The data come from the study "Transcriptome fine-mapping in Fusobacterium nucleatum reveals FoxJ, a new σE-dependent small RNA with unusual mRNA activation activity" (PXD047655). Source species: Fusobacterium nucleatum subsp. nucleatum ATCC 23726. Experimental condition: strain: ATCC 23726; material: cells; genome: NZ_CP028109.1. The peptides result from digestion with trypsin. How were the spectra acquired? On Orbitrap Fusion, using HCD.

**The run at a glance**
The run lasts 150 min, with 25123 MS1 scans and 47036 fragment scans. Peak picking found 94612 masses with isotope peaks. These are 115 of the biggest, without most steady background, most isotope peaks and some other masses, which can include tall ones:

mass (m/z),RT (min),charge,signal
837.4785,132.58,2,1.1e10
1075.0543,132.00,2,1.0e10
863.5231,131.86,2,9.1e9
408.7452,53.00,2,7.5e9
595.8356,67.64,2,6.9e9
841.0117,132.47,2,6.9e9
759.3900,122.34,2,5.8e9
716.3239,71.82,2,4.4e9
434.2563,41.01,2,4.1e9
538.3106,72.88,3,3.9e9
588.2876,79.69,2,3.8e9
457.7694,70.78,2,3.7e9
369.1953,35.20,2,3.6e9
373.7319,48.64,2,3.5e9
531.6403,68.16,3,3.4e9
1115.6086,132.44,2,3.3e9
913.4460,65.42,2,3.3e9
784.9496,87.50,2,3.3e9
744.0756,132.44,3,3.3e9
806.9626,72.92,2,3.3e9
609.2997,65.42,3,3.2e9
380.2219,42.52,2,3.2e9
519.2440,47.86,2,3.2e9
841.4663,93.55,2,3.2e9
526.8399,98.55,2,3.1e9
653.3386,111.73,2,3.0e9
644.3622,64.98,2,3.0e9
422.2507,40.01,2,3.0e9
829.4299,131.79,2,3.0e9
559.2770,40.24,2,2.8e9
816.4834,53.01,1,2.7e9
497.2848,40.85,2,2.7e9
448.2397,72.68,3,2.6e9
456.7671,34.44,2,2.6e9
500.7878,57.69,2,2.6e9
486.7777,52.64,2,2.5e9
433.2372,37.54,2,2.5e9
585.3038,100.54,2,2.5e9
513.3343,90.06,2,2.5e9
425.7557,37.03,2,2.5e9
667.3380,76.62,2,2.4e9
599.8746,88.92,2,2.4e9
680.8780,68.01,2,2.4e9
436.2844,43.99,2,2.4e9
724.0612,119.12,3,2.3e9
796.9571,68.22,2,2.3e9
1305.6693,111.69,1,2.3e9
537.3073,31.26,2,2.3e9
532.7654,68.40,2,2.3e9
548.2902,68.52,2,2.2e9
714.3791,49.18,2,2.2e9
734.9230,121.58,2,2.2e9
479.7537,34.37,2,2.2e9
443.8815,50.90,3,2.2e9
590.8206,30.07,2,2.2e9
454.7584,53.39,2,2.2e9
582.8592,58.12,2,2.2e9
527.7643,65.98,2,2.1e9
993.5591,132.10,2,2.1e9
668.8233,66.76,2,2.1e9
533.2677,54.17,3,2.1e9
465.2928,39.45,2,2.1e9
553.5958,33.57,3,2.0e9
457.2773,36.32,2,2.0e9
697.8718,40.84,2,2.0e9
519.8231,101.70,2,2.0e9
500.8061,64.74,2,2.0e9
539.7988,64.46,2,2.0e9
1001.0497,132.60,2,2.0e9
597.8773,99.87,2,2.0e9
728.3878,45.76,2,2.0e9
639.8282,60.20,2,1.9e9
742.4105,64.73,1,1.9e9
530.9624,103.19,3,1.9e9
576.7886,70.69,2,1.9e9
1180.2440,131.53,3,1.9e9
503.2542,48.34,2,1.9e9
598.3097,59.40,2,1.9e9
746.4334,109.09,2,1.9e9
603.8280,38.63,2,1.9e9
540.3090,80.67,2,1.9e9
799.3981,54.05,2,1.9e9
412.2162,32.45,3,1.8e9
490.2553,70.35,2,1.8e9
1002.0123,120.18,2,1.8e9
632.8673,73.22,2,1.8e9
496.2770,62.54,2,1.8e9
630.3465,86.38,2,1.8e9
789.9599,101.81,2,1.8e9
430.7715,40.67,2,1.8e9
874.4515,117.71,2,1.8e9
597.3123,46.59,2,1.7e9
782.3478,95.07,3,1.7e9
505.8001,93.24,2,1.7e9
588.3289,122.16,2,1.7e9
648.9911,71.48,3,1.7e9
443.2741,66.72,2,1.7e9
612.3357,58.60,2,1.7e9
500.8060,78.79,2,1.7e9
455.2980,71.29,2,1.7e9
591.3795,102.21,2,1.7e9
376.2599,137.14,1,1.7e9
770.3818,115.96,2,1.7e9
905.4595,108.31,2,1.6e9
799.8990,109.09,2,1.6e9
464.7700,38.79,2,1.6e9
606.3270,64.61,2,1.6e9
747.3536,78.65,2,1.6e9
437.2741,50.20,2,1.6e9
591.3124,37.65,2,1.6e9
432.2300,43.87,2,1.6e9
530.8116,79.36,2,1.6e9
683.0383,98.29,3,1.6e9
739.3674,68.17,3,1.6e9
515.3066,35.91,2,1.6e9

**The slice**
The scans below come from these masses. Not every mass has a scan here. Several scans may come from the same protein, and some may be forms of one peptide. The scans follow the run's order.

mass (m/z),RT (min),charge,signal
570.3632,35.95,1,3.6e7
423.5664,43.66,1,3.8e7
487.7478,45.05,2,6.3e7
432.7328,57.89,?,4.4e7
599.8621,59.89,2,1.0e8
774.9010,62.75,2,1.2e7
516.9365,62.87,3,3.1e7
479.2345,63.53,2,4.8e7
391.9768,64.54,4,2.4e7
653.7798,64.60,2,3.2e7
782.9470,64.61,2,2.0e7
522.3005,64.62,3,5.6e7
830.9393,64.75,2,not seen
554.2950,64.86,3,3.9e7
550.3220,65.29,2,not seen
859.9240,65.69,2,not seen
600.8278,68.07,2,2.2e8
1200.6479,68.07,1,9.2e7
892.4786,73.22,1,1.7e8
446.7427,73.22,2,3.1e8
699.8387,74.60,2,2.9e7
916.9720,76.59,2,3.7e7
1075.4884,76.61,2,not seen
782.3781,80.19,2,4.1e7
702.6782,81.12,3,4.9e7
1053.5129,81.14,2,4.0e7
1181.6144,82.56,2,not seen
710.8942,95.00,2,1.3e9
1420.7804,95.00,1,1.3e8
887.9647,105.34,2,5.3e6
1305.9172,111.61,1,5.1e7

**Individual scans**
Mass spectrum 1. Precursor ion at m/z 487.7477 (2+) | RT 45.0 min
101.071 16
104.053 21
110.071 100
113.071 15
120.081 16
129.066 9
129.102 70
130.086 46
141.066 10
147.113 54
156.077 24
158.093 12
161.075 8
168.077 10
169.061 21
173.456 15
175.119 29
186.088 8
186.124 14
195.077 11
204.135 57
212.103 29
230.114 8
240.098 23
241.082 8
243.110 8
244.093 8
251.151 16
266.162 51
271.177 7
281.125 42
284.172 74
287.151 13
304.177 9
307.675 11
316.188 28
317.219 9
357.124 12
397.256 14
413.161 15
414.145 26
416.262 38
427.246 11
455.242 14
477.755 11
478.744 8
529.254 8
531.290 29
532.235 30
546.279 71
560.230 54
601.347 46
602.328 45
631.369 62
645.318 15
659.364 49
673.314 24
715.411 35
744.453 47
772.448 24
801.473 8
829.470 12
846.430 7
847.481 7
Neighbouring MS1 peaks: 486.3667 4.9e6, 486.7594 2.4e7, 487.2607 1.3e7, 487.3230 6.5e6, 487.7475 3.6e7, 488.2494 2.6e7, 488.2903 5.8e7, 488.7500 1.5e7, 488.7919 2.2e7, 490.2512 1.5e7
Candidate: QGGMGFIHK
Confidence in the match: 0.99
Source protein: Inosine-5'-monophosphate dehydrogenase (guaB, D5RBF8)
Explained peaks: {"101.07": "a1", "104.05": "imm. M", "110.07": "imm. H", "120.08": "imm. F", "129.10": "y1-H2O", "130.09": "y1-NH3", "147.11": "y1", "158.09": "a2", "168.08": "b2-H2O", "169.06": "b2-NH3", "186.09": "b2", "243.11": "b3", "266.16": "y2-H2O", "284.17": "y2", "357.12": "b4-NH3", "397.26": "y3", "413.16": "b5-H2O", "414.15": "b5-NH3", "455.24": "int(GFIH)", "478.74": "p-H2O^2+", "560.23": "b6-H2O", "601.35": "y5", "673.31": "b7-H2O", "846.43": "y8"}

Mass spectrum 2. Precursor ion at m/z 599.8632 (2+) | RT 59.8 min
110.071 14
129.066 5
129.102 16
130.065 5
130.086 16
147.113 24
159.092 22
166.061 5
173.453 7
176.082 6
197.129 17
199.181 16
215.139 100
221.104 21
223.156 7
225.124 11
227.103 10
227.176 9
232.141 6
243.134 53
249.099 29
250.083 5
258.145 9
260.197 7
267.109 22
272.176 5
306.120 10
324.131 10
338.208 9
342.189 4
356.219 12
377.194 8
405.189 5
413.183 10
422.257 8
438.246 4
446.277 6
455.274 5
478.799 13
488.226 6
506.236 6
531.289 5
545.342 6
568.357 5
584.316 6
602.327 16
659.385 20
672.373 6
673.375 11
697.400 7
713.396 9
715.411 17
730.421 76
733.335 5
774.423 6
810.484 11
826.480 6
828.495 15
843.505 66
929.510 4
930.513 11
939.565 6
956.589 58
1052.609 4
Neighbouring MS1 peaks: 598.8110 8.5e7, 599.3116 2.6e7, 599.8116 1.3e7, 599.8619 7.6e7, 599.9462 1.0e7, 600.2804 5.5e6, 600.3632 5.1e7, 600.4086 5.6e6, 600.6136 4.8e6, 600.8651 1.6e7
Candidate: EILLANRIEK
Confidence in the match: 0.99
Source protein: Inosine-5'-monophosphate dehydrogenase (guaB, D5RBF8)
Explained peaks: {"129.10": "y1-H2O", "130.09": "y1-NH3", "147.11": "y1", "199.18": "int(IL-CO)", "215.14": "a2", "225.12": "b2-H2O", "227.18": "int(IL)", "243.13": "b2", "258.15": "y2-H2O", "338.21": "b3-H2O", "342.19": "int(ANR)", "356.22": "b3", "422.26": "y7^2+", "455.27": "int(LANR)", "478.80": "y8^2+", "545.34": "y4", "659.39": "y5", "713.40": "y6-NH3", "730.42": "y6", "810.48": "b7", "826.48": "y7-NH3", "843.51": "y7", "939.57": "y8-NH3", "956.59": "y8", "1052.61": "b9"}

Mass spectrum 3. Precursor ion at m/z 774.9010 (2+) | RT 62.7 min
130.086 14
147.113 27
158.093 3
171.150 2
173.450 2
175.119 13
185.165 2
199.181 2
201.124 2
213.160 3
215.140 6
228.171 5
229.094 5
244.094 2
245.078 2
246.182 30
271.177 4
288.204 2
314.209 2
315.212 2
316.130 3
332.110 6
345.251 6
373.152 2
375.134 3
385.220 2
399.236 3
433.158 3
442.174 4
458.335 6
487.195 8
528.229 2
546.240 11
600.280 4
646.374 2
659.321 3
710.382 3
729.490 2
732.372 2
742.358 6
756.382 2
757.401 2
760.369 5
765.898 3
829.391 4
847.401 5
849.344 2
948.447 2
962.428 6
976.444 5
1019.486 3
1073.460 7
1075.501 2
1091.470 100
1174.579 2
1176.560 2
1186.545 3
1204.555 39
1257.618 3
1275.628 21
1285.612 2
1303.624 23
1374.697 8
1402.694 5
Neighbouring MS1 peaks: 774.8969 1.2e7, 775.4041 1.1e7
Candidate: EIREMTSEDLVVK
Confidence in the match: 0.99
Source protein: Large ribosomal subunit protein uL29 (rpmC, Q8RIG3)
Explained peaks: {"130.09": "y1-NH3", "147.11": "y1", "185.17": "int(LV-CO)", "213.16": "int(LV)", "215.14": "a2", "228.17": "y2-H2O", "245.08": "int(ED)", "246.18": "y2", "332.11": "int(SED)", "345.25": "y3", "399.24": "b3", "433.16": "int(TSED)", "458.34": "y4", "546.24": "b9^2+", "659.32": "b5", "710.38": "y12^2+", "732.37": "a6", "742.36": "b6-H2O", "760.37": "b6", "765.90": "p-H2O^2+", "829.39": "b7-H2O", "847.40": "b7", "948.45": "a8", "976.44": "b8", "1073.46": "b9-H2O", "1091.47": "b9", "1176.56": "a10", "1186.55": "b10-H2O", "1204.56": "b10", "1275.63": "a11", "1285.61": "b11-H2O", "1303.62": "b11", "1374.70": "a12", "1402.69": "b12"}

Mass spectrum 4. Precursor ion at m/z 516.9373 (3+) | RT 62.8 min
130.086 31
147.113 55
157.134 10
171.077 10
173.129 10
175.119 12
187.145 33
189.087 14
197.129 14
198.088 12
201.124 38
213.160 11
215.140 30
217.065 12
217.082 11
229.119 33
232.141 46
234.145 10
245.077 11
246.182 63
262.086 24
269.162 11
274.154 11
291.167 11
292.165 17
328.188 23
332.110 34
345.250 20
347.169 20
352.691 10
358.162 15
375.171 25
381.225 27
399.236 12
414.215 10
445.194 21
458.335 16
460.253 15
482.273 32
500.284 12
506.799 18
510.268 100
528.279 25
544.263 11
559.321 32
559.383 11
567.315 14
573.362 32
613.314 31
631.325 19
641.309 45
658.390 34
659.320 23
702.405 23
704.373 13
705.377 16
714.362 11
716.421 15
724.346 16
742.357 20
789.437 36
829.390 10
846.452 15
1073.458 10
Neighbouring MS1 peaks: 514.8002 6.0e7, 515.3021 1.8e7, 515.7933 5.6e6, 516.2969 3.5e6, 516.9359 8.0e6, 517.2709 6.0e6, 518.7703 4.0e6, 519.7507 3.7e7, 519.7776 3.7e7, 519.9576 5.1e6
The same neutral mass as scan 3, at another charge and at about the same time. Recurring here: that scan's b3, b5, y1, y2, y3 and y4.
Candidate: EIREMTSEDLVVK
Confidence in the match: 0.99
Source protein: Large ribosomal subunit protein uL29 (rpmC, Q8RIG3)
Explained peaks: {"130.09": "y1-NH3", "147.11": "y1", "171.08": "int(TS-H2O)", "173.13": "y3^2+", "189.09": "int(TS)", "201.12": "int(DL-CO)", "213.16": "int(LV)", "215.14": "a2", "217.08": "int(SE)", "229.12": "int(DL)", "245.08": "int(ED)", "246.18": "y2", "328.19": "int(DLV)", "332.11": "int(SED)", "345.25": "y3", "358.16": "int(EDL)", "381.23": "b3-H2O", "399.24": "b3", "445.19": "int(SEDL)", "458.34": "y4", "500.28": "a4", "510.27": "b4-H2O", "528.28": "b4", "573.36": "y5", "631.33": "a5", "641.31": "b5-H2O", "659.32": "b5", "702.41": "y6", "742.36": "b6-H2O", "789.44": "y7", "829.39": "b7-H2O", "1073.46": "b9-H2O"}

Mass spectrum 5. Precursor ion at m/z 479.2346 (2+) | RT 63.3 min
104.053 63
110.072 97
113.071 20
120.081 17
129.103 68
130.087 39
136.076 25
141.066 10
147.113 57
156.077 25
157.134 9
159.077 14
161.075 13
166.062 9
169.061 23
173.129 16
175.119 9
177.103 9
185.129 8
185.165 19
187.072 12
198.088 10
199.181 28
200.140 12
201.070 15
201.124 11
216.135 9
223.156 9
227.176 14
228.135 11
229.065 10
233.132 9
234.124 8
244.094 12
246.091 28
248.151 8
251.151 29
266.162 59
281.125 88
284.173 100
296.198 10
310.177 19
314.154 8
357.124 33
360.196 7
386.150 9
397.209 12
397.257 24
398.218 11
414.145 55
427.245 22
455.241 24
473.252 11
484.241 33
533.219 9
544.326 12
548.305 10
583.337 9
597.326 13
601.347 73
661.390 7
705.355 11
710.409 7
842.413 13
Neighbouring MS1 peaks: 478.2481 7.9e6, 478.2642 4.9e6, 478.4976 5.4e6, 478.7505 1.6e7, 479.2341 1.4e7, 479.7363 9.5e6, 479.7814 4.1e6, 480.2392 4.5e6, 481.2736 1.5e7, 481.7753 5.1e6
Relative to scan 1, the neutral mass is about 17.03 Da lighter. Recurring here: scan 1's y1, y2, y3 and y5. Moved by the same mass: that scan's b2 to 169.06.
Candidate: [-17.0265]-QGGMGFIHK
Confidence in the match: 0.99
Source protein: Inosine-5'-monophosphate dehydrogenase (guaB, D5RBF8)
Explained peaks: {"104.05": "imm. M", "110.07": "imm. H", "120.08": "imm. F", "129.10": "y1-H2O", "130.09": "y1-NH3", "141.07": "a2", "147.11": "y1", "169.06": "b2", "198.09": "a3", "223.16": "int(IH-CO)", "251.15": "int(IH)", "266.16": "y2-H2O", "284.17": "y2", "357.12": "b4", "386.15": "a5", "397.26": "y3", "398.22": "int(FIH)", "414.15": "b5", "455.24": "int(GFIH)", "544.33": "y4", "601.35": "y5"}
Probable co-eluting peptide: MNLISSYK, 2+, precursor 478.25. Ions: b2 246.09, y2 310.18, y3 397.21, y4 484.24, y5 597.33, y6 710.41

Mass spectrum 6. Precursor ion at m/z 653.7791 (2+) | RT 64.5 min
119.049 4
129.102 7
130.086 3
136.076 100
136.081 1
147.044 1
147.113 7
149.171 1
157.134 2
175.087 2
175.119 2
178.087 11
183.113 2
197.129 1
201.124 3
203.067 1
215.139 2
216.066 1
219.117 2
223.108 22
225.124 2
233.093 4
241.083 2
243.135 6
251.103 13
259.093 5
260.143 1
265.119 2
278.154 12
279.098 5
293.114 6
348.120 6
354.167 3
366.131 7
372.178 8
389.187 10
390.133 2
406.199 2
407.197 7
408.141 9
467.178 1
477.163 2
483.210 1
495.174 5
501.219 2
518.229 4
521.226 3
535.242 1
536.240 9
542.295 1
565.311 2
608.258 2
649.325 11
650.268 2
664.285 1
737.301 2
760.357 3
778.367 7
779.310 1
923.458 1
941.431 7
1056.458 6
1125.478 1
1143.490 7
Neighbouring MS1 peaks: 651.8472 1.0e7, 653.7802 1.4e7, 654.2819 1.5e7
Candidate: YSDYELEEMK
Confidence in the match: 0.99
Source protein: DUF4357 domain-containing protein (HMPREF0397_1328, D5RDP3)
Explained peaks: {"129.10": "y1-H2O", "130.09": "y1-NH3", "136.08": "imm. Y", "147.11": "y1", "203.07": "int(SD)", "215.14": "int(EL-CO)", "223.11": "a2", "225.12": "int(EL-H2O)", "233.09": "b2-H2O", "241.08": "int(EE-H2O)", "243.14": "int(EL)", "251.10": "b2", "259.09": "int(EE)", "260.14": "y2-H2O", "265.12": "int(YE-CO)", "278.15": "y2", "279.10": "int(DY)", "293.11": "int(YE)", "348.12": "b3-H2O", "354.17": "int(ELE-H2O)", "366.13": "b3", "372.18": "int(ELE)", "389.19": "y3-H2O", "390.13": "int(EEM)", "406.20": "int(YEL)", "407.20": "y3", "408.14": "int(DYE)", "495.17": "int(SDYE)", "501.22": "int(ELEE)", "518.23": "y4-H2O", "521.23": "int(DYEL)", "535.24": "int(YELE)", "536.24": "y4", "649.33": "y5", "760.36": "y6-H2O", "778.37": "y6", "941.43": "y7", "1056.46": "y8", "1125.48": "y9-H2O", "1143.49": "y9"}

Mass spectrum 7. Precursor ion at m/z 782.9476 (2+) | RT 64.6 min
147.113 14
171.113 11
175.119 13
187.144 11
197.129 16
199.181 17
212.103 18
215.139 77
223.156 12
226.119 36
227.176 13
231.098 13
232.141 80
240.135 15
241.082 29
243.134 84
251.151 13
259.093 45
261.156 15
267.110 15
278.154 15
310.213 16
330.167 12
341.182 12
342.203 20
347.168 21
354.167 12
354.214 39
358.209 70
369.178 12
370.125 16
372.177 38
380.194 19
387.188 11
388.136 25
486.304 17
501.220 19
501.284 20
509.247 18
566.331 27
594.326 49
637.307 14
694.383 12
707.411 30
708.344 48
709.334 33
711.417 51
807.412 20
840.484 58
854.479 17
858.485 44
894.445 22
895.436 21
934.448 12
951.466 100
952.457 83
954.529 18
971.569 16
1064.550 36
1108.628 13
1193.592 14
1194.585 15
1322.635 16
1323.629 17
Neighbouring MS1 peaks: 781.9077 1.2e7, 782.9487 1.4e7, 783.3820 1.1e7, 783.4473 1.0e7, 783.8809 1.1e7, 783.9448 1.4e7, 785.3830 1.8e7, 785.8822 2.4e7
Candidate: ITIEHIFPQKPNK
Confidence in the match: 0.99
Source protein: DUF4357 domain-containing protein (HMPREF0397_1328, D5RDP3)
Explained peaks: {"147.11": "y1", "187.14": "a2", "197.13": "b2-H2O", "215.14": "b2", "261.16": "y2", "310.21": "b3-H2O", "341.18": "y3-NH3", "354.21": "int(PQK)", "358.21": "y3", "380.19": "int(IEH)", "486.30": "y4", "501.28": "int(FPQK)", "566.33": "a5", "594.33": "b5", "694.38": "y6-NH3", "707.41": "b6", "711.42": "y6", "854.48": "b7", "858.49": "y7", "971.57": "y8", "1108.63": "y9"}
Probable co-eluting peptide: IEEELGSVAQYNGR, 2+, precursor 782.89. Ions: y1 175.12, y2 232.14, b2 243.13, b3 372.18, b4 501.22, y4 509.25, y5 637.31, y6 708.34, y7 807.41, y8 894.45, y9 951.47, y10 1064.55, y11 1193.59, y12 1322.64

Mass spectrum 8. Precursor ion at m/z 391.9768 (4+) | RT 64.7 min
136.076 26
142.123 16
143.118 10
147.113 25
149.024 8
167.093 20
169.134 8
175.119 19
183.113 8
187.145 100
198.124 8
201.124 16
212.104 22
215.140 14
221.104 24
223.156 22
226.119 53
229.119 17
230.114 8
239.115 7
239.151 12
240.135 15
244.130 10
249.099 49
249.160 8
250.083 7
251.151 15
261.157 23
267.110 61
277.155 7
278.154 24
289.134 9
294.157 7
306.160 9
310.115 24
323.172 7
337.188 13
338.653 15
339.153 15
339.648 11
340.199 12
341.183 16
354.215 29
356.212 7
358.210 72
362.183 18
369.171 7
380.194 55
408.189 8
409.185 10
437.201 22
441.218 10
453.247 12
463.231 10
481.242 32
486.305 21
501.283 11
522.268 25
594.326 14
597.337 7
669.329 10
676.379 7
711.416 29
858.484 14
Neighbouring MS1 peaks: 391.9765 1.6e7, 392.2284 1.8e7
Same neutral mass as scan 7, at another charge and at about the same time. Recurring here: that scan's b2, b5, y1, y2, y3, y4, y6 and y7.
Candidate: ITIEHIFPQKPNK
Confidence in the match: 0.99
Source protein: DUF4357 domain-containing protein (HMPREF0397_1328, D5RDP3)
Explained peaks: {"147.11": "y1", "187.15": "a2", "215.14": "b2", "244.13": "y2-NH3", "261.16": "y2", "340.20": "y3-H2O", "341.18": "y3-NH3", "354.22": "int(PQK)", "356.21": "y6^2+", "358.21": "y3", "362.18": "int(IEH-H2O)", "380.19": "int(IEH)", "481.24": "int(TIEH)", "486.31": "y4", "501.28": "int(FPQK)", "594.33": "b5", "597.34": "y5-NH3", "711.42": "y6", "858.48": "y7"}

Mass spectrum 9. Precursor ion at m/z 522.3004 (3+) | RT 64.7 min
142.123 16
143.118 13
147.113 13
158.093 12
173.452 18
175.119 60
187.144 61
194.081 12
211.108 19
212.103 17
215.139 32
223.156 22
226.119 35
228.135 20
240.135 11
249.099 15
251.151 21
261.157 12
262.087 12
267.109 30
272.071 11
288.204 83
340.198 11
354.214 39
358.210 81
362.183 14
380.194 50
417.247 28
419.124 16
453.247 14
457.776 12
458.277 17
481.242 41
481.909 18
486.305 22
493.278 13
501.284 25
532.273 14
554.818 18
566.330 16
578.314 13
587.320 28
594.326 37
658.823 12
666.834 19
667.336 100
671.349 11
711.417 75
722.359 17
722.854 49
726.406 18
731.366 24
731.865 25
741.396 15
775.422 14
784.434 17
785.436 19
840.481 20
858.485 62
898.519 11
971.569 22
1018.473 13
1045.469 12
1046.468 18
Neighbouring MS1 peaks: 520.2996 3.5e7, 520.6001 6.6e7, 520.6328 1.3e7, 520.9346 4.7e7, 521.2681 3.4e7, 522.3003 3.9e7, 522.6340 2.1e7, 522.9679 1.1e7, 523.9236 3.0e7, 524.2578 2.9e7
Same neutral mass as scan 8, in a different charge state and at about the same time. Recurring here: that scan's b2, b5, y1, y2, y3, y4, y6 and y7.
Candidate: ITIEHIFPQKPNK
Confidence in the match: 0.99
Source protein: DUF4357 domain-containing protein (HMPREF0397_1328, D5RDP3)
Explained peaks: {"147.11": "y1", "187.14": "a2", "215.14": "b2", "261.16": "y2", "340.20": "y3-H2O", "354.21": "int(PQK)", "358.21": "y3", "362.18": "int(IEH-H2O)", "380.19": "int(IEH)", "481.24": "int(TIEH)", "486.31": "y4", "493.28": "int(IEHI)", "501.28": "int(FPQK)", "554.82": "y9^2+", "566.33": "a5", "594.33": "b5", "711.42": "y6", "726.41": "y12^2+", "858.49": "y7", "971.57": "y8"}

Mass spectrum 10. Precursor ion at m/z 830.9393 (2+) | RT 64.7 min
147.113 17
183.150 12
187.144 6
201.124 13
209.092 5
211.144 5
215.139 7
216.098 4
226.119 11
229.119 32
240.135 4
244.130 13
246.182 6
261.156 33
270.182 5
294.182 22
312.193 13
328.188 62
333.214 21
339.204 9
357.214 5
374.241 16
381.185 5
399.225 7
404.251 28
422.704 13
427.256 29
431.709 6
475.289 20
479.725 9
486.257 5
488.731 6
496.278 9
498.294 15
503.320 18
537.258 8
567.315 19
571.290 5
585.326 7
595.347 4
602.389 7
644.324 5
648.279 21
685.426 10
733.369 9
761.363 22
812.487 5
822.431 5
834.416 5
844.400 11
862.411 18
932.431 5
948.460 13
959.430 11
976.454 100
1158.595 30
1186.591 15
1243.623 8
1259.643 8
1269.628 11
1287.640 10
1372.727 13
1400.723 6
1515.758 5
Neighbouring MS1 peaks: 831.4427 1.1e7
Candidate: RSESGMITNPITLNK
Confidence in the match: 0.99
Source protein: Inosine-5'-monophosphate dehydrogenase (guaB, D5RBF8)
Explained peaks: {"147.11": "y1", "183.15": "int(PI-CO)", "187.14": "int(IT-CO)", "211.14": "int(PI)", "215.14": "int(IT)", "216.10": "int(TN)", "244.13": "y2-NH3", "261.16": "y2", "294.18": "int(PIT-H2O)", "312.19": "int(PIT)", "357.21": "y3-NH3", "374.24": "y3", "381.19": "b7^2+", "422.70": "b8-H2O^2+", "431.71": "b8^2+", "475.29": "y4", "479.73": "b9-H2O^2+", "488.73": "b9^2+", "537.26": "b10^2+", "644.32": "b12^2+", "648.28": "b6", "685.43": "y6", "733.37": "a7", "761.36": "b7", "822.43": "p-NH3^2+", "834.42": "a8", "844.40": "b8-H2O", "862.41": "b8", "948.46": "a9", "959.43": "b9-NH3", "976.45": "b9", "1158.60": "a11", "1186.59": "b11", "1259.64": "a12", "1269.63": "b12-H2O", "1287.64": "b12", "1372.73": "a13", "1400.72": "b13"}

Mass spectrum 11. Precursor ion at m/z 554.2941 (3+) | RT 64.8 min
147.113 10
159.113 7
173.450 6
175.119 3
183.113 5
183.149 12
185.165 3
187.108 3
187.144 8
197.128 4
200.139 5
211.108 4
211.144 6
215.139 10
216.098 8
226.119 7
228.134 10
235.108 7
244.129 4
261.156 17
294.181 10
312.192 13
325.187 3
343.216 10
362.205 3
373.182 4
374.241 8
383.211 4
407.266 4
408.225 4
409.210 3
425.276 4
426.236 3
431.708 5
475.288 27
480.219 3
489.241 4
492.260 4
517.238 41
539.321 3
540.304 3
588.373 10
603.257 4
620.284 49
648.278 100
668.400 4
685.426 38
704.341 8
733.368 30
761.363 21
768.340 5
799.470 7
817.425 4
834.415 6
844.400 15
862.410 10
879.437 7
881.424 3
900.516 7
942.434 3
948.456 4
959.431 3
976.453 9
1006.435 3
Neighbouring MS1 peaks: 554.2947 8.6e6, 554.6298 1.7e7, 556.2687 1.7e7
Same neutral mass as scan 10, at another charge and at about the same time. Shared peaks include that scan's b8, b8^2+, b9, y1, y2, y3, y4 and y6.
Candidate: RSESGMITNPITLNK
Confidence in the match: 0.99
Source protein: Inosine-5'-monophosphate dehydrogenase (guaB, D5RBF8)
Explained peaks: {"147.11": "y1", "183.15": "int(PI-CO)", "187.14": "int(IT-CO)", "197.13": "int(IT-H2O)", "200.14": "int(LN-CO)", "211.14": "int(PI)", "215.14": "int(IT)", "216.10": "int(TN)", "228.13": "int(LN)", "244.13": "y2-NH3", "261.16": "y2", "294.18": "int(PIT-H2O)", "312.19": "int(PIT)", "325.19": "int(NPI)", "343.22": "y6^2+", "373.18": "b3", "374.24": "y3", "425.28": "int(PITL)", "426.24": "int(ITNP)", "431.71": "b8^2+", "475.29": "y4", "480.22": "b9-NH3^2+", "489.24": "a5", "517.24": "b5", "539.32": "int(PITLN)", "588.37": "y5", "620.28": "a6", "648.28": "b6", "668.40": "y6-NH3", "685.43": "y6", "733.37": "a7", "761.36": "b7", "799.47": "y7", "834.42": "a8", "844.40": "b8-H2O", "862.41": "b8", "900.52": "y8", "948.46": "a9", "959.43": "b9-NH3", "976.45": "b9"}

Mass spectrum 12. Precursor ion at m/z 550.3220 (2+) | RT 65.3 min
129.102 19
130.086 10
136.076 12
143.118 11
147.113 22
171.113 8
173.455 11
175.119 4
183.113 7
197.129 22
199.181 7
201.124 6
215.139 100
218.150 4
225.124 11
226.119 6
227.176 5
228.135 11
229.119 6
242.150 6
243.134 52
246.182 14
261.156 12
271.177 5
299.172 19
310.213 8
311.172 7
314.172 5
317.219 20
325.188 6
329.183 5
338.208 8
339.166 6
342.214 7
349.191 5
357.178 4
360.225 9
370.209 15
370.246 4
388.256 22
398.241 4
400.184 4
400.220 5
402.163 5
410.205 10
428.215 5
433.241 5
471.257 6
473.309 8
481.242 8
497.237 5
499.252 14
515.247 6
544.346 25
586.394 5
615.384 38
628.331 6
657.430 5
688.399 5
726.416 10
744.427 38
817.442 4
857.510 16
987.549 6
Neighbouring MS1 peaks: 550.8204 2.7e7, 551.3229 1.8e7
Candidate: ELIEAGVAAVK
Confidence in the match: 0.99
Source protein: Inosine-5'-monophosphate dehydrogenase (guaB, D5RBF8)
Explained peaks: {"129.10": "y1-H2O", "130.09": "y1-NH3", "143.12": "int(VA-CO)", "147.11": "y1", "171.11": "int(VA)", "199.18": "int(LI-CO)", "215.14": "a2", "225.12": "b2-H2O", "227.18": "int(LI)", "228.14": "int(AGV)", "242.15": "int(VAA)", "243.13": "b2", "246.18": "y2", "299.17": "int(AGVA)", "314.17": "int(IEA)", "317.22": "y3", "338.21": "b3-H2O", "357.18": "int(EAGV)", "370.25": "y4-H2O", "388.26": "y4", "544.35": "y6", "615.38": "y7", "726.42": "y8-H2O", "744.43": "y8", "857.51": "y9"}
Probable co-eluting peptide: LDGSAALLVNK, 2+, precursor 550.82. Ions: b2 229.12, y2 261.16, y3 360.23, y4 473.31, b6 515.25, y5 586.39, b7 628.33, y6 657.43, y10 987.55

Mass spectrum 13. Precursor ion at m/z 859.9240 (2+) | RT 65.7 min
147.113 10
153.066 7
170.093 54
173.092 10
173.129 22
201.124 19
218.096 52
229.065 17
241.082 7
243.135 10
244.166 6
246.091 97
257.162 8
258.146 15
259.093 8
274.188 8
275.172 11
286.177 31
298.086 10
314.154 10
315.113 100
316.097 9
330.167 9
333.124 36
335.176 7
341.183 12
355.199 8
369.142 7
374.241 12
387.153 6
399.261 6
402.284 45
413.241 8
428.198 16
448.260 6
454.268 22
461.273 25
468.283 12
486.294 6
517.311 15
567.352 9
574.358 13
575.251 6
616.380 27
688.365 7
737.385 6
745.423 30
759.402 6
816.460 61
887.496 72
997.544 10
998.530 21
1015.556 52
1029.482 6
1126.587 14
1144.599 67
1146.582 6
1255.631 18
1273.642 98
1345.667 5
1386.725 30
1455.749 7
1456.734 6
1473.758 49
Candidate: NMSIEEQAAEVDRVK
Confidence in the match: 0.99
Source protein: Inosine-5'-monophosphate dehydrogenase (guaB, D5RBF8)
Explained peaks: {"147.11": "y1", "173.13": "int(SI-CO)", "201.12": "int(SI)", "218.10": "a2", "229.07": "b2-NH3", "241.08": "int(EE-H2O)", "243.14": "int(IE)", "246.09": "b2", "259.09": "int(EE)", "315.11": "b3-H2O", "316.10": "b3-NH3", "330.17": "int(SIE)", "333.12": "b3", "369.14": "int(EEQ-H2O)", "387.15": "int(EEQ)", "402.28": "y3", "428.20": "b4-H2O", "517.31": "y4", "575.25": "b5", "616.38": "y5", "737.39": "y13^2+", "745.42": "y6", "816.46": "y7", "887.50": "y8", "997.54": "y9-H2O", "998.53": "y9-NH3", "1015.56": "y9", "1126.59": "y10-H2O", "1144.60": "y10", "1255.63": "y11-H2O", "1273.64": "y11", "1386.73": "y12", "1455.75": "y13-H2O", "1456.73": "y13-NH3", "1473.76": "y13"}

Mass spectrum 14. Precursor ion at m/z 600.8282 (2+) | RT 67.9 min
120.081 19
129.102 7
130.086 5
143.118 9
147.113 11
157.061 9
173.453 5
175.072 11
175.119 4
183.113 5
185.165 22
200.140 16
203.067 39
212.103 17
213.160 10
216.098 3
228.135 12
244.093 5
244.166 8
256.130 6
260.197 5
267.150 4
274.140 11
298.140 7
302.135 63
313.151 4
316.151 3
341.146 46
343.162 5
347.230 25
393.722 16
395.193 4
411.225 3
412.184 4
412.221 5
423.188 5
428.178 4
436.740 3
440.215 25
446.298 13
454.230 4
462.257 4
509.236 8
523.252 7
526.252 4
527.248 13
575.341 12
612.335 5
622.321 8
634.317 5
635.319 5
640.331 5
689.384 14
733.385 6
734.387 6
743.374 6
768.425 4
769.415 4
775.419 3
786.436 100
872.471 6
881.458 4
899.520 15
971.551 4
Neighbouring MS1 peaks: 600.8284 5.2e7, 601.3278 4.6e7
Candidate: SDVLPNEVSLK
Confidence in the match: 0.99
Source protein: Inosine-5'-monophosphate dehydrogenase (guaB, D5RBF8)
Explained peaks: {"129.10": "y1-H2O", "130.09": "y1-NH3", "147.11": "y1", "175.07": "a2", "185.17": "int(VL-CO)", "203.07": "b2", "212.10": "int(PN)", "213.16": "int(VL)", "216.10": "int(NE-CO)", "244.09": "int(NE)", "260.20": "y2", "274.14": "a3", "298.14": "int(EVS-H2O)", "302.14": "b3", "316.15": "int(EVS)", "341.15": "int(PNE)", "343.16": "int(NEV)", "347.23": "y3", "393.72": "y7^2+", "440.22": "int(PNEV)", "446.30": "y4", "454.23": "int(LPNE)", "527.25": "int(PNEVS)", "575.34": "y5", "640.33": "int(PNEVSL)", "689.38": "y6", "768.43": "y7-H2O", "769.42": "y7-NH3", "786.44": "y7", "899.52": "y8"}

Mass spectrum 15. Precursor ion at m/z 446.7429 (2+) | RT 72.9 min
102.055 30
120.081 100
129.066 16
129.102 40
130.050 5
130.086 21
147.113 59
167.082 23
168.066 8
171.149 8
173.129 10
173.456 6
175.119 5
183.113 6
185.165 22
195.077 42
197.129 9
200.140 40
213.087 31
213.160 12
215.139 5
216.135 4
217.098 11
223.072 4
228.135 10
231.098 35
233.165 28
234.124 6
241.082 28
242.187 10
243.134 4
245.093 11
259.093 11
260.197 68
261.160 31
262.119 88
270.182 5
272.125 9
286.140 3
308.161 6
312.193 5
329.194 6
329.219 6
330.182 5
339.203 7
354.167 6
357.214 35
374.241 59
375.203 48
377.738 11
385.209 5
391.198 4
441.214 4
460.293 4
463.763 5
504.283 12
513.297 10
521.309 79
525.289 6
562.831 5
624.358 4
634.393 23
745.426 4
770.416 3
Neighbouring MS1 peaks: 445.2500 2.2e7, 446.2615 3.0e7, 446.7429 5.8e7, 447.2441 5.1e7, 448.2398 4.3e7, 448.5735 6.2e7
Candidate: EELFNLK
Confidence in the match: 0.99
Source protein: Large ribosomal subunit protein uL29 (rpmC, Q8RIG3)
Explained peaks: {"102.06": "a1", "120.08": "imm. F", "129.10": "y1-H2O", "130.09": "y1-NH3", "147.11": "y1", "200.14": "int(NL-CO)", "215.14": "int(EL-CO)", "228.14": "int(NL)", "231.10": "a2", "234.12": "int(FN-CO)", "241.08": "b2-H2O", "242.19": "y2-H2O", "243.13": "int(EL)", "259.09": "b2", "260.20": "y2", "261.16": "y4^2+", "262.12": "int(FN)", "354.17": "b3-H2O", "357.21": "y3-NH3", "374.24": "y3", "375.20": "int(LFN)", "504.28": "y4-NH3", "521.31": "y4", "634.39": "y5", "745.43": "y6-H2O"}

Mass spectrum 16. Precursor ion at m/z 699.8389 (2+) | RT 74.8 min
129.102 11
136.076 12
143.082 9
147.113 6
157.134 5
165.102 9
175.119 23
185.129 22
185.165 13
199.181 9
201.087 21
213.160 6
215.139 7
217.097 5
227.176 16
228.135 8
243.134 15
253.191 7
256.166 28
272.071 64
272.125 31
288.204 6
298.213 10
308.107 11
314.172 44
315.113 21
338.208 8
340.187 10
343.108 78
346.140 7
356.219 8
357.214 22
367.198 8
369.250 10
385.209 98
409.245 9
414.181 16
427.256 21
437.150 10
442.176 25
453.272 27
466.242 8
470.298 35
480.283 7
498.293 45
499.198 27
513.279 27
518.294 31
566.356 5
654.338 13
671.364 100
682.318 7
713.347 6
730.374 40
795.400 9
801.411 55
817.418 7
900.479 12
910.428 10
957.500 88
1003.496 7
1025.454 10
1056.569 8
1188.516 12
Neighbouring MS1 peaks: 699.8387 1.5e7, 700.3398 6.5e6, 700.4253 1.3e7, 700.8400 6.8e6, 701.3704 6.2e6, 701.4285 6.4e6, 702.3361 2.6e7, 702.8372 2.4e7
Candidate: C[+39.9949]GAAVGVAPDTIER
Confidence in the match: 0.70
Other possibilities: another sequence or form, probability 0.30
Source protein: Inosine-5'-monophosphate dehydrogenase (guaB, D5RBF8), if the peptide is right
Explained peaks: {"175.12": "y1", "228.14": "int(AVG)", "256.17": "int(VGV)", "272.07": "b3", "315.11": "a4", "343.11": "b4", "414.18": "a5", "442.18": "b5", "499.20": "b6", "518.29": "y4", "713.35": "y6-NH3", "730.37": "y6", "801.41": "y7", "900.48": "y8", "957.50": "y9", "1056.57": "y10"}

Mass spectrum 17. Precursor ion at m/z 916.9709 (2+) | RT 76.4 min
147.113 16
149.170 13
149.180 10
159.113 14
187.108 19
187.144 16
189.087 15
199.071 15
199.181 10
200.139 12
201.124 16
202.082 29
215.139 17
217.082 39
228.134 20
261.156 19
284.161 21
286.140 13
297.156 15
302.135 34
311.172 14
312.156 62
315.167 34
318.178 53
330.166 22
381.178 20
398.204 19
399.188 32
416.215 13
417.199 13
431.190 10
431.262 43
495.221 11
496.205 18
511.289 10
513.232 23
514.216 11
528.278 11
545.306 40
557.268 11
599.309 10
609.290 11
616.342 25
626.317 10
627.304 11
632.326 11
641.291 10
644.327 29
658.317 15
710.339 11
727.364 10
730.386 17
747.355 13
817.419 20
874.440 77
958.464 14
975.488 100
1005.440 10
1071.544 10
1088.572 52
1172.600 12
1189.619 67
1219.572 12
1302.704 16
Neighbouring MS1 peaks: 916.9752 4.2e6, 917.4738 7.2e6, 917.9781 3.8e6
Candidate: DTISNLTLTGSNANLGNK
Confidence in the match: 0.99
Source protein: DUF4357 domain-containing protein (HMPREF0397_1328, D5RDP3)
Explained peaks: {"147.11": "y1", "187.14": "int(TI-CO)", "189.09": "a2", "199.07": "b2-H2O", "200.14": "int(NL-CO)", "201.12": "int(IS)", "202.08": "int(SN)", "215.14": "int(TI)", "217.08": "b2", "228.13": "int(NL)", "261.16": "y2", "297.16": "int(ISN-H2O)", "312.16": "b3-H2O", "315.17": "int(ISN)", "318.18": "y3", "330.17": "b3", "399.19": "b4-H2O", "416.22": "int(TISN)", "417.20": "b4", "431.26": "y4", "513.23": "b5-H2O", "514.22": "b5-NH3", "528.28": "y5-NH3", "545.31": "y5", "616.34": "y6", "626.32": "b6-H2O", "627.30": "b6-NH3", "644.33": "b6", "727.36": "b7-H2O", "730.39": "y7", "817.42": "y8", "874.44": "y9", "958.46": "y10-NH3", "975.49": "y10", "1071.54": "y11-NH3", "1088.57": "y11", "1172.60": "y12-NH3", "1189.62": "y12", "1302.70": "y13"}

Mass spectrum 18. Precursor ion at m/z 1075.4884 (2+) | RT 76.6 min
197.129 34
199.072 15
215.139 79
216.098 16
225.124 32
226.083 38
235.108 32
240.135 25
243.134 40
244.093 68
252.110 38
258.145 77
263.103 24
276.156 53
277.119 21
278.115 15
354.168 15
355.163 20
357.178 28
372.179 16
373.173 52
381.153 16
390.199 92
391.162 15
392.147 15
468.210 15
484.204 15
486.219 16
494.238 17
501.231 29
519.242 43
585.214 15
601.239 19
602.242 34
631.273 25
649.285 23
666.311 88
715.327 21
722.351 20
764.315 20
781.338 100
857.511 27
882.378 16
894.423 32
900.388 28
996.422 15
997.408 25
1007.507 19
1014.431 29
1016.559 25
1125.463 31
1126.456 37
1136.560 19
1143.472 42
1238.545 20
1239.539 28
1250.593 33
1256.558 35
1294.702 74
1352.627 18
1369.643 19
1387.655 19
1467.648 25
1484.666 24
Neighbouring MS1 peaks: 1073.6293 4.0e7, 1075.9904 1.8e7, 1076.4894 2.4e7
Candidate: ELENYNHNELIDFENEK
Confidence in the match: 0.99
Source protein: DUF4357 domain-containing protein (HMPREF0397_1328, D5RDP3)
Explained peaks: {"215.14": "a2", "216.10": "int(EN-CO)", "225.12": "b2-H2O", "226.08": "int(EN-H2O)", "235.11": "int(DF-CO)", "243.13": "b2", "244.09": "int(EN)", "252.11": "int(NH)", "258.15": "y2-H2O", "263.10": "int(DF)", "276.16": "y2", "277.12": "int(FE)", "278.12": "int(NY)", "354.17": "b3-H2O", "357.18": "int(LEN)", "372.18": "b3", "373.17": "y3-NH3", "381.15": "int(HNE)", "390.20": "y3", "391.16": "int(FEN)", "392.15": "int(DFE)", "468.21": "b4-H2O", "486.22": "b4", "494.24": "int(HNEL)", "501.23": "y4-H2O", "519.24": "y4", "631.27": "b5-H2O", "649.29": "b5", "666.31": "y5", "764.32": "y6-NH3", "781.34": "y6", "882.38": "b7-H2O", "894.42": "y7", "900.39": "b7", "996.42": "b8-H2O", "997.41": "b8-NH3", "1007.51": "y8", "1014.43": "b8", "1125.46": "b9-H2O", "1126.46": "b9-NH3", "1136.56": "y9", "1143.47": "b9", "1238.55": "b10-H2O", "1239.54": "b10-NH3", "1250.59": "y10", "1256.56": "b10", "1352.63": "b11-NH3", "1369.64": "b11", "1387.66": "y11", "1467.65": "b12-NH3", "1484.67": "b12"}

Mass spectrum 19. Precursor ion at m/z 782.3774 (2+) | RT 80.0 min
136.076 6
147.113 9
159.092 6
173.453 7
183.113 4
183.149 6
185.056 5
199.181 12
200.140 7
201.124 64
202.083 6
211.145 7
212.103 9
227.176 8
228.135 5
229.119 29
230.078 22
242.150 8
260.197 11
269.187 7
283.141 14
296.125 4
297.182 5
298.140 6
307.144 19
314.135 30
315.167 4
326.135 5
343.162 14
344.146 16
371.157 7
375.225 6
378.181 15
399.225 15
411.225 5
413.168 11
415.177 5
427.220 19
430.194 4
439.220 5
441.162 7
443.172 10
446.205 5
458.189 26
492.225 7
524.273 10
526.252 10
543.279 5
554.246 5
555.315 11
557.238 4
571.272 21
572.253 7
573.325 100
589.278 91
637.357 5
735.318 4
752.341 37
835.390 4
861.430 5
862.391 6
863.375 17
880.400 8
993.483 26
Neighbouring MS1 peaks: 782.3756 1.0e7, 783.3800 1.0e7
Candidate: DIDNIIQYPNAC[+57.0215]K
Confidence in the match: 0.99
Source protein: Inosine-5'-monophosphate dehydrogenase (guaB, D5RBF8)
Explained peaks: {"136.08": "imm. Y", "147.11": "y1", "199.18": "int(II-CO)", "200.14": "int(NI-CO)", "201.12": "a2", "202.08": "int(DN-CO)", "212.10": "int(PN)", "227.18": "int(II)", "228.14": "int(NI)", "229.12": "b2", "230.08": "int(DN)", "242.15": "int(IQ)", "283.14": "int(PNA)", "307.14": "y2", "326.14": "b3-H2O", "343.16": "int(IDN)", "344.15": "b3", "378.18": "y3", "430.19": "a4", "441.16": "b4-NH3", "443.17": "int(PNAC[+57.0215])", "446.21": "int(YPNA)", "458.19": "b4", "492.23": "y4", "543.28": "a5", "554.25": "b5-NH3", "571.27": "b5", "572.25": "y5-NH3", "589.28": "y5", "735.32": "y6-NH3", "752.34": "y6", "863.38": "y7-NH3", "880.40": "y7", "993.48": "y8"}

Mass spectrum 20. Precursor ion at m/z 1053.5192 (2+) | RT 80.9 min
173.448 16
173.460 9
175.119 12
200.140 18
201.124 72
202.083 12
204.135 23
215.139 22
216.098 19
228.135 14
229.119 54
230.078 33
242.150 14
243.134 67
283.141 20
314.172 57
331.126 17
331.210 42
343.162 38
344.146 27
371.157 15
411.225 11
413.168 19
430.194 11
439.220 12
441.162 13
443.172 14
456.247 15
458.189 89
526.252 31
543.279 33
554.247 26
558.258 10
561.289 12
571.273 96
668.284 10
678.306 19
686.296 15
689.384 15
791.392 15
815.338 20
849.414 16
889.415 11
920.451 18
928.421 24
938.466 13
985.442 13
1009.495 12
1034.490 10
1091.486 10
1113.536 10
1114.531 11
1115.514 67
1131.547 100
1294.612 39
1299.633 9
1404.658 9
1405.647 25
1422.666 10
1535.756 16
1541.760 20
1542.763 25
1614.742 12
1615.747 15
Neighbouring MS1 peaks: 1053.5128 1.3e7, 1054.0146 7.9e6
Relative to scan 19, the neutral mass is about 542.28 Da heavier. Shared peaks include that scan's b2, b3, b4 and b5. Shifted by that mass: scan 19's y1 to 689.38 (y6 here), y2 to 849.41 (y7 here), y3 to 920.45 (y8 here), y4 to 1034.49 (y9 here), y5 to 1131.55 (y10 here).
Candidate: DIDNIIQYPNAC[+57.0215]KDELGK
Confidence in the match: 0.90
Source protein: Inosine-5'-monophosphate dehydrogenase (guaB, D5RBF8)
Explained peaks: {"200.14": "int(NI-CO)", "201.12": "a2", "202.08": "int(DN-CO)", "204.14": "y2", "215.14": "int(EL-CO)", "228.14": "int(NI)", "229.12": "b2", "230.08": "int(DN)", "242.15": "int(IQ)", "243.13": "int(EL)", "283.14": "int(PNA)", "343.16": "int(IDN)", "344.15": "b3", "430.19": "a4", "441.16": "b4-NH3", "443.17": "int(PNAC[+57.0215])", "456.25": "int(IDNI)", "458.19": "b4", "543.28": "y5-H2O", "554.25": "b5-NH3", "561.29": "y5", "571.27": "b5", "686.30": "int(PNAC[+57.0215]KD)", "689.38": "y6", "849.41": "y7", "920.45": "y8", "1034.49": "y9", "1113.54": "y10-H2O", "1114.53": "y10-NH3", "1131.55": "y10", "1294.61": "y11", "1404.66": "y12-H2O", "1405.65": "y12-NH3", "1422.67": "y12", "1535.76": "y13"}

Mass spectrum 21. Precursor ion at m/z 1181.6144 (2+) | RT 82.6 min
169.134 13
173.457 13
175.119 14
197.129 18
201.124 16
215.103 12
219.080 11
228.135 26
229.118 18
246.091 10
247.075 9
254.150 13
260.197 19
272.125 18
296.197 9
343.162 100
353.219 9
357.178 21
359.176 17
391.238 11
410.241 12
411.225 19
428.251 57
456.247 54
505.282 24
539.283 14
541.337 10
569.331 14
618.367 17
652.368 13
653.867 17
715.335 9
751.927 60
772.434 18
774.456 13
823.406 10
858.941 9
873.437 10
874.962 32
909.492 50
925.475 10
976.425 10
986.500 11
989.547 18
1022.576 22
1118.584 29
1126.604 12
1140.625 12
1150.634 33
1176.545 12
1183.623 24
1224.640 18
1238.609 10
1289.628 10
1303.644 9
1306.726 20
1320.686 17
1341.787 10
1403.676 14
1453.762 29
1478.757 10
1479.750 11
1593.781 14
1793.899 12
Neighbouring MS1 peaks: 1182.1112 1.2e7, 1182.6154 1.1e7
Candidate: AGVDIITVDSAHGHSQGVINMIK
Confidence in the match: 0.99
Source protein: Inosine-5'-monophosphate dehydrogenase (guaB, D5RBF8)
Explained peaks: {"228.14": "b3", "260.20": "y2", "272.13": "int(GVD)", "343.16": "b4", "359.18": "int(INM)", "391.24": "y3", "428.25": "a5", "456.25": "b5", "505.28": "y4", "541.34": "a6", "569.33": "b6", "618.37": "y5", "652.37": "b7-H2O", "774.46": "y7", "823.41": "b17^2+", "986.50": "b20^2+", "989.55": "y9", "1126.60": "y10", "1183.62": "y11", "1320.69": "y12", "1478.76": "y14", "1479.75": "y14 M+1", "1593.78": "y15", "1793.90": "y17"}

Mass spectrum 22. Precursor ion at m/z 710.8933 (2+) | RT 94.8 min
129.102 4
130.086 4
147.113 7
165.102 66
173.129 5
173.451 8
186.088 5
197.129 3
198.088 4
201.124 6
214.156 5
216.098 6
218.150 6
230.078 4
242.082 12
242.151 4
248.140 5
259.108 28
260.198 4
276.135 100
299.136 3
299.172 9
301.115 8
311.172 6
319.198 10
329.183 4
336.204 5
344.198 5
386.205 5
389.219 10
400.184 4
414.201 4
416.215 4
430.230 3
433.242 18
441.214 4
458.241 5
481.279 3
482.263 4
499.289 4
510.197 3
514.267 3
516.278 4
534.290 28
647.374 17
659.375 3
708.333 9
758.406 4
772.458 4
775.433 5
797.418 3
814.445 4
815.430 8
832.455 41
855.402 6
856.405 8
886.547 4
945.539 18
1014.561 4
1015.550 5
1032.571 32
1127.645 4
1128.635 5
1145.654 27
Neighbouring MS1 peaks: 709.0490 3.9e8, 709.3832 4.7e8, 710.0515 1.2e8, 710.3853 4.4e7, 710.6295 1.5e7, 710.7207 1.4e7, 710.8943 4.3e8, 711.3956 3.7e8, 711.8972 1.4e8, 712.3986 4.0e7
Candidate: FQLSLGQLTNTAK
Confidence in the match: 0.99
Source protein: Large ribosomal subunit protein uL29 (rpmC, Q8RIG3)
Explained peaks: {"129.10": "y1-H2O", "130.09": "y1-NH3", "147.11": "y1", "186.09": "int(GQ)", "198.09": "int(TN-H2O)", "201.12": "y2-NH3", "214.16": "int(QL-CO)", "216.10": "int(TN)", "218.15": "y2", "242.15": "int(QL)", "248.14": "a2", "259.11": "b2-NH3", "276.14": "b2", "299.17": "int(LGQ)", "311.17": "int(QLS-H2O)", "319.20": "y3", "329.18": "int(QLS)", "386.21": "int(SLGQ)", "389.22": "b3", "416.22": "y4-NH3", "430.23": "int(LTNT)", "433.24": "y4", "458.24": "b4-H2O", "516.28": "y5-H2O", "534.29": "y5", "647.37": "y6", "758.41": "y7-NH3", "775.43": "y7", "814.45": "y8-H2O", "815.43": "y8-NH3", "832.46": "y8", "945.54": "y9", "1014.56": "y10-H2O", "1015.55": "y10-NH3", "1032.57": "y10", "1127.65": "y11-H2O", "1128.64": "y11-NH3", "1145.65": "y11"}

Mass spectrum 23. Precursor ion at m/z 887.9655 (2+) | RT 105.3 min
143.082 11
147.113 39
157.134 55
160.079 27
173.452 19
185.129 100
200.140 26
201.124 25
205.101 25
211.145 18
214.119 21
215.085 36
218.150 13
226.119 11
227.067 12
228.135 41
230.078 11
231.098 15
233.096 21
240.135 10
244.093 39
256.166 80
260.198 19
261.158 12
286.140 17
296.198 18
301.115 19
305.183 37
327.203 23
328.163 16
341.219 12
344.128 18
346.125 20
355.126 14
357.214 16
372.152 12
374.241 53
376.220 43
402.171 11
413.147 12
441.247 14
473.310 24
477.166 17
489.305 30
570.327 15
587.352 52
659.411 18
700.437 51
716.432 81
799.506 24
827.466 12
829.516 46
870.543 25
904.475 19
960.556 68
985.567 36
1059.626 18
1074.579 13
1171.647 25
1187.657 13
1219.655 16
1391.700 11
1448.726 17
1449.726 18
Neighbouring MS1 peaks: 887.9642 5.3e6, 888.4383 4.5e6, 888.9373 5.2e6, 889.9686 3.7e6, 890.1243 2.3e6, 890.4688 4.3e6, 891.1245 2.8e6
Candidate: ALAAGGDC[+57.0215]VMLGGLLAGTK
Confidence in the match: 0.99
Source protein: Inosine-5'-monophosphate dehydrogenase (guaB, D5RBF8)
Explained peaks: {"143.08": "int(AA)", "147.11": "y1", "157.13": "a2", "185.13": "b2", "228.14": "int(LGG)", "230.08": "int(GGD)", "256.17": "b3", "301.12": "int(AGGD)", "305.18": "y3", "327.20": "b4", "341.22": "int(LGGL)", "376.22": "y4", "441.25": "b6", "489.31": "y5", "659.41": "y7", "716.43": "y8", "829.52": "y9", "960.56": "y10", "1059.63": "y11", "1219.66": "y12", "1391.70": "y14", "1448.73": "y15", "1449.73": "y15 M+1"}
Probable co-eluting peptide: MTEDQWDAVINVNLK, 2+, precursor 888.44. Ions: b2 233.10, y2 260.20, y3 374.24, y4 473.31, b4 477.17, y5 587.35, y6 700.44, y7 799.51, y8 870.54, y9 985.57, y10 1171.65

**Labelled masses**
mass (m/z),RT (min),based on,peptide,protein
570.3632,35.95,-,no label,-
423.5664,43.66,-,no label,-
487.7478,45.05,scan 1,QGGMGFIHK,guaB
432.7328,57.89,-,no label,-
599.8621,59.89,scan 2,EILLANRIEK,guaB
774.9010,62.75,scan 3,EIREMTSEDLVVK,rpmC
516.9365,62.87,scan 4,EIREMTSEDLVVK,rpmC
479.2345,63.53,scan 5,[-17.0265]-QGGMGFIHK,guaB
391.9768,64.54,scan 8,ITIEHIFPQKPNK,DUF4357 domain-containing protein (D5RDP3)
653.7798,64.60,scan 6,YSDYELEEMK,DUF4357 domain-containing protein (D5RDP3)
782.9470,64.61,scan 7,ITIEHIFPQKPNK,DUF4357 domain-containing protein (D5RDP3)
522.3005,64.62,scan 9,ITIEHIFPQKPNK,DUF4357 domain-containing protein (D5RDP3)
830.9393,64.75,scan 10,RSESGMITNPITLNK,guaB
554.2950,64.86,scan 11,RSESGMITNPITLNK,guaB
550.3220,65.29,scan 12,ELIEAGVAAVK,guaB
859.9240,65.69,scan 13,NMSIEEQAAEVDRVK,guaB
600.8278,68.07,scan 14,SDVLPNEVSLK,guaB
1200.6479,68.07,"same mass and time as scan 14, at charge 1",SDVLPNEVSLK,guaB
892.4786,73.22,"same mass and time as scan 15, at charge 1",EELFNLK,rpmC
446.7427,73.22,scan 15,EELFNLK,rpmC
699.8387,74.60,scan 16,C[+39.9949]GAAVGVAPDTIER (uncertain),"guaB, if the peptide is right"
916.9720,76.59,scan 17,DTISNLTLTGSNANLGNK,DUF4357 domain-containing protein (D5RDP3)
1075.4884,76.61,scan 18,ELENYNHNELIDFENEK,DUF4357 domain-containing protein (D5RDP3)
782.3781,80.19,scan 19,DIDNIIQYPNAC[+57.0215]K,guaB
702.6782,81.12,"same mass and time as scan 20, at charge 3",DIDNIIQYPNAC[+57.0215]KDELGK,guaB
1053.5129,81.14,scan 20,DIDNIIQYPNAC[+57.0215]KDELGK,guaB
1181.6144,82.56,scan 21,AGVDIITVDSAHGHSQGVINMIK,guaB
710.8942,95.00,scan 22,FQLSLGQLTNTAK,rpmC
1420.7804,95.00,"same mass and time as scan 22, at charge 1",FQLSLGQLTNTAK,rpmC
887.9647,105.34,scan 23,ALAAGGDC[+57.0215]VMLGGLLAGTK,guaB
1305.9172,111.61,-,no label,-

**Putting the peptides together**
- Scans 1, 2, 5, 10, 11, 12, 13, 14, 19, 20, 21 and 23: 10 peptides of Inosine-5'-monophosphate dehydrogenase (guaB, D5RBF8). These scans cover residues 22-32, 65-103, 173-182, 200-217, 240-262, 286-296 and 350-368 of its 487 residues. Scan 16 may belong here too.
- Scans 3, 4, 15 and 22: 3 peptides of Large ribosomal subunit protein uL29 (rpmC, Q8RIG3). These scans cover residues 5-17 and 23-42 of its 60 residues.
- Scans 6, 7, 8, 9, 17 and 18: 4 peptides of DUF4357 domain-containing protein (HMPREF0397_1328, D5RDP3). These scans cover residues 437-466, 472-481 and 485-502 of its 671 residues.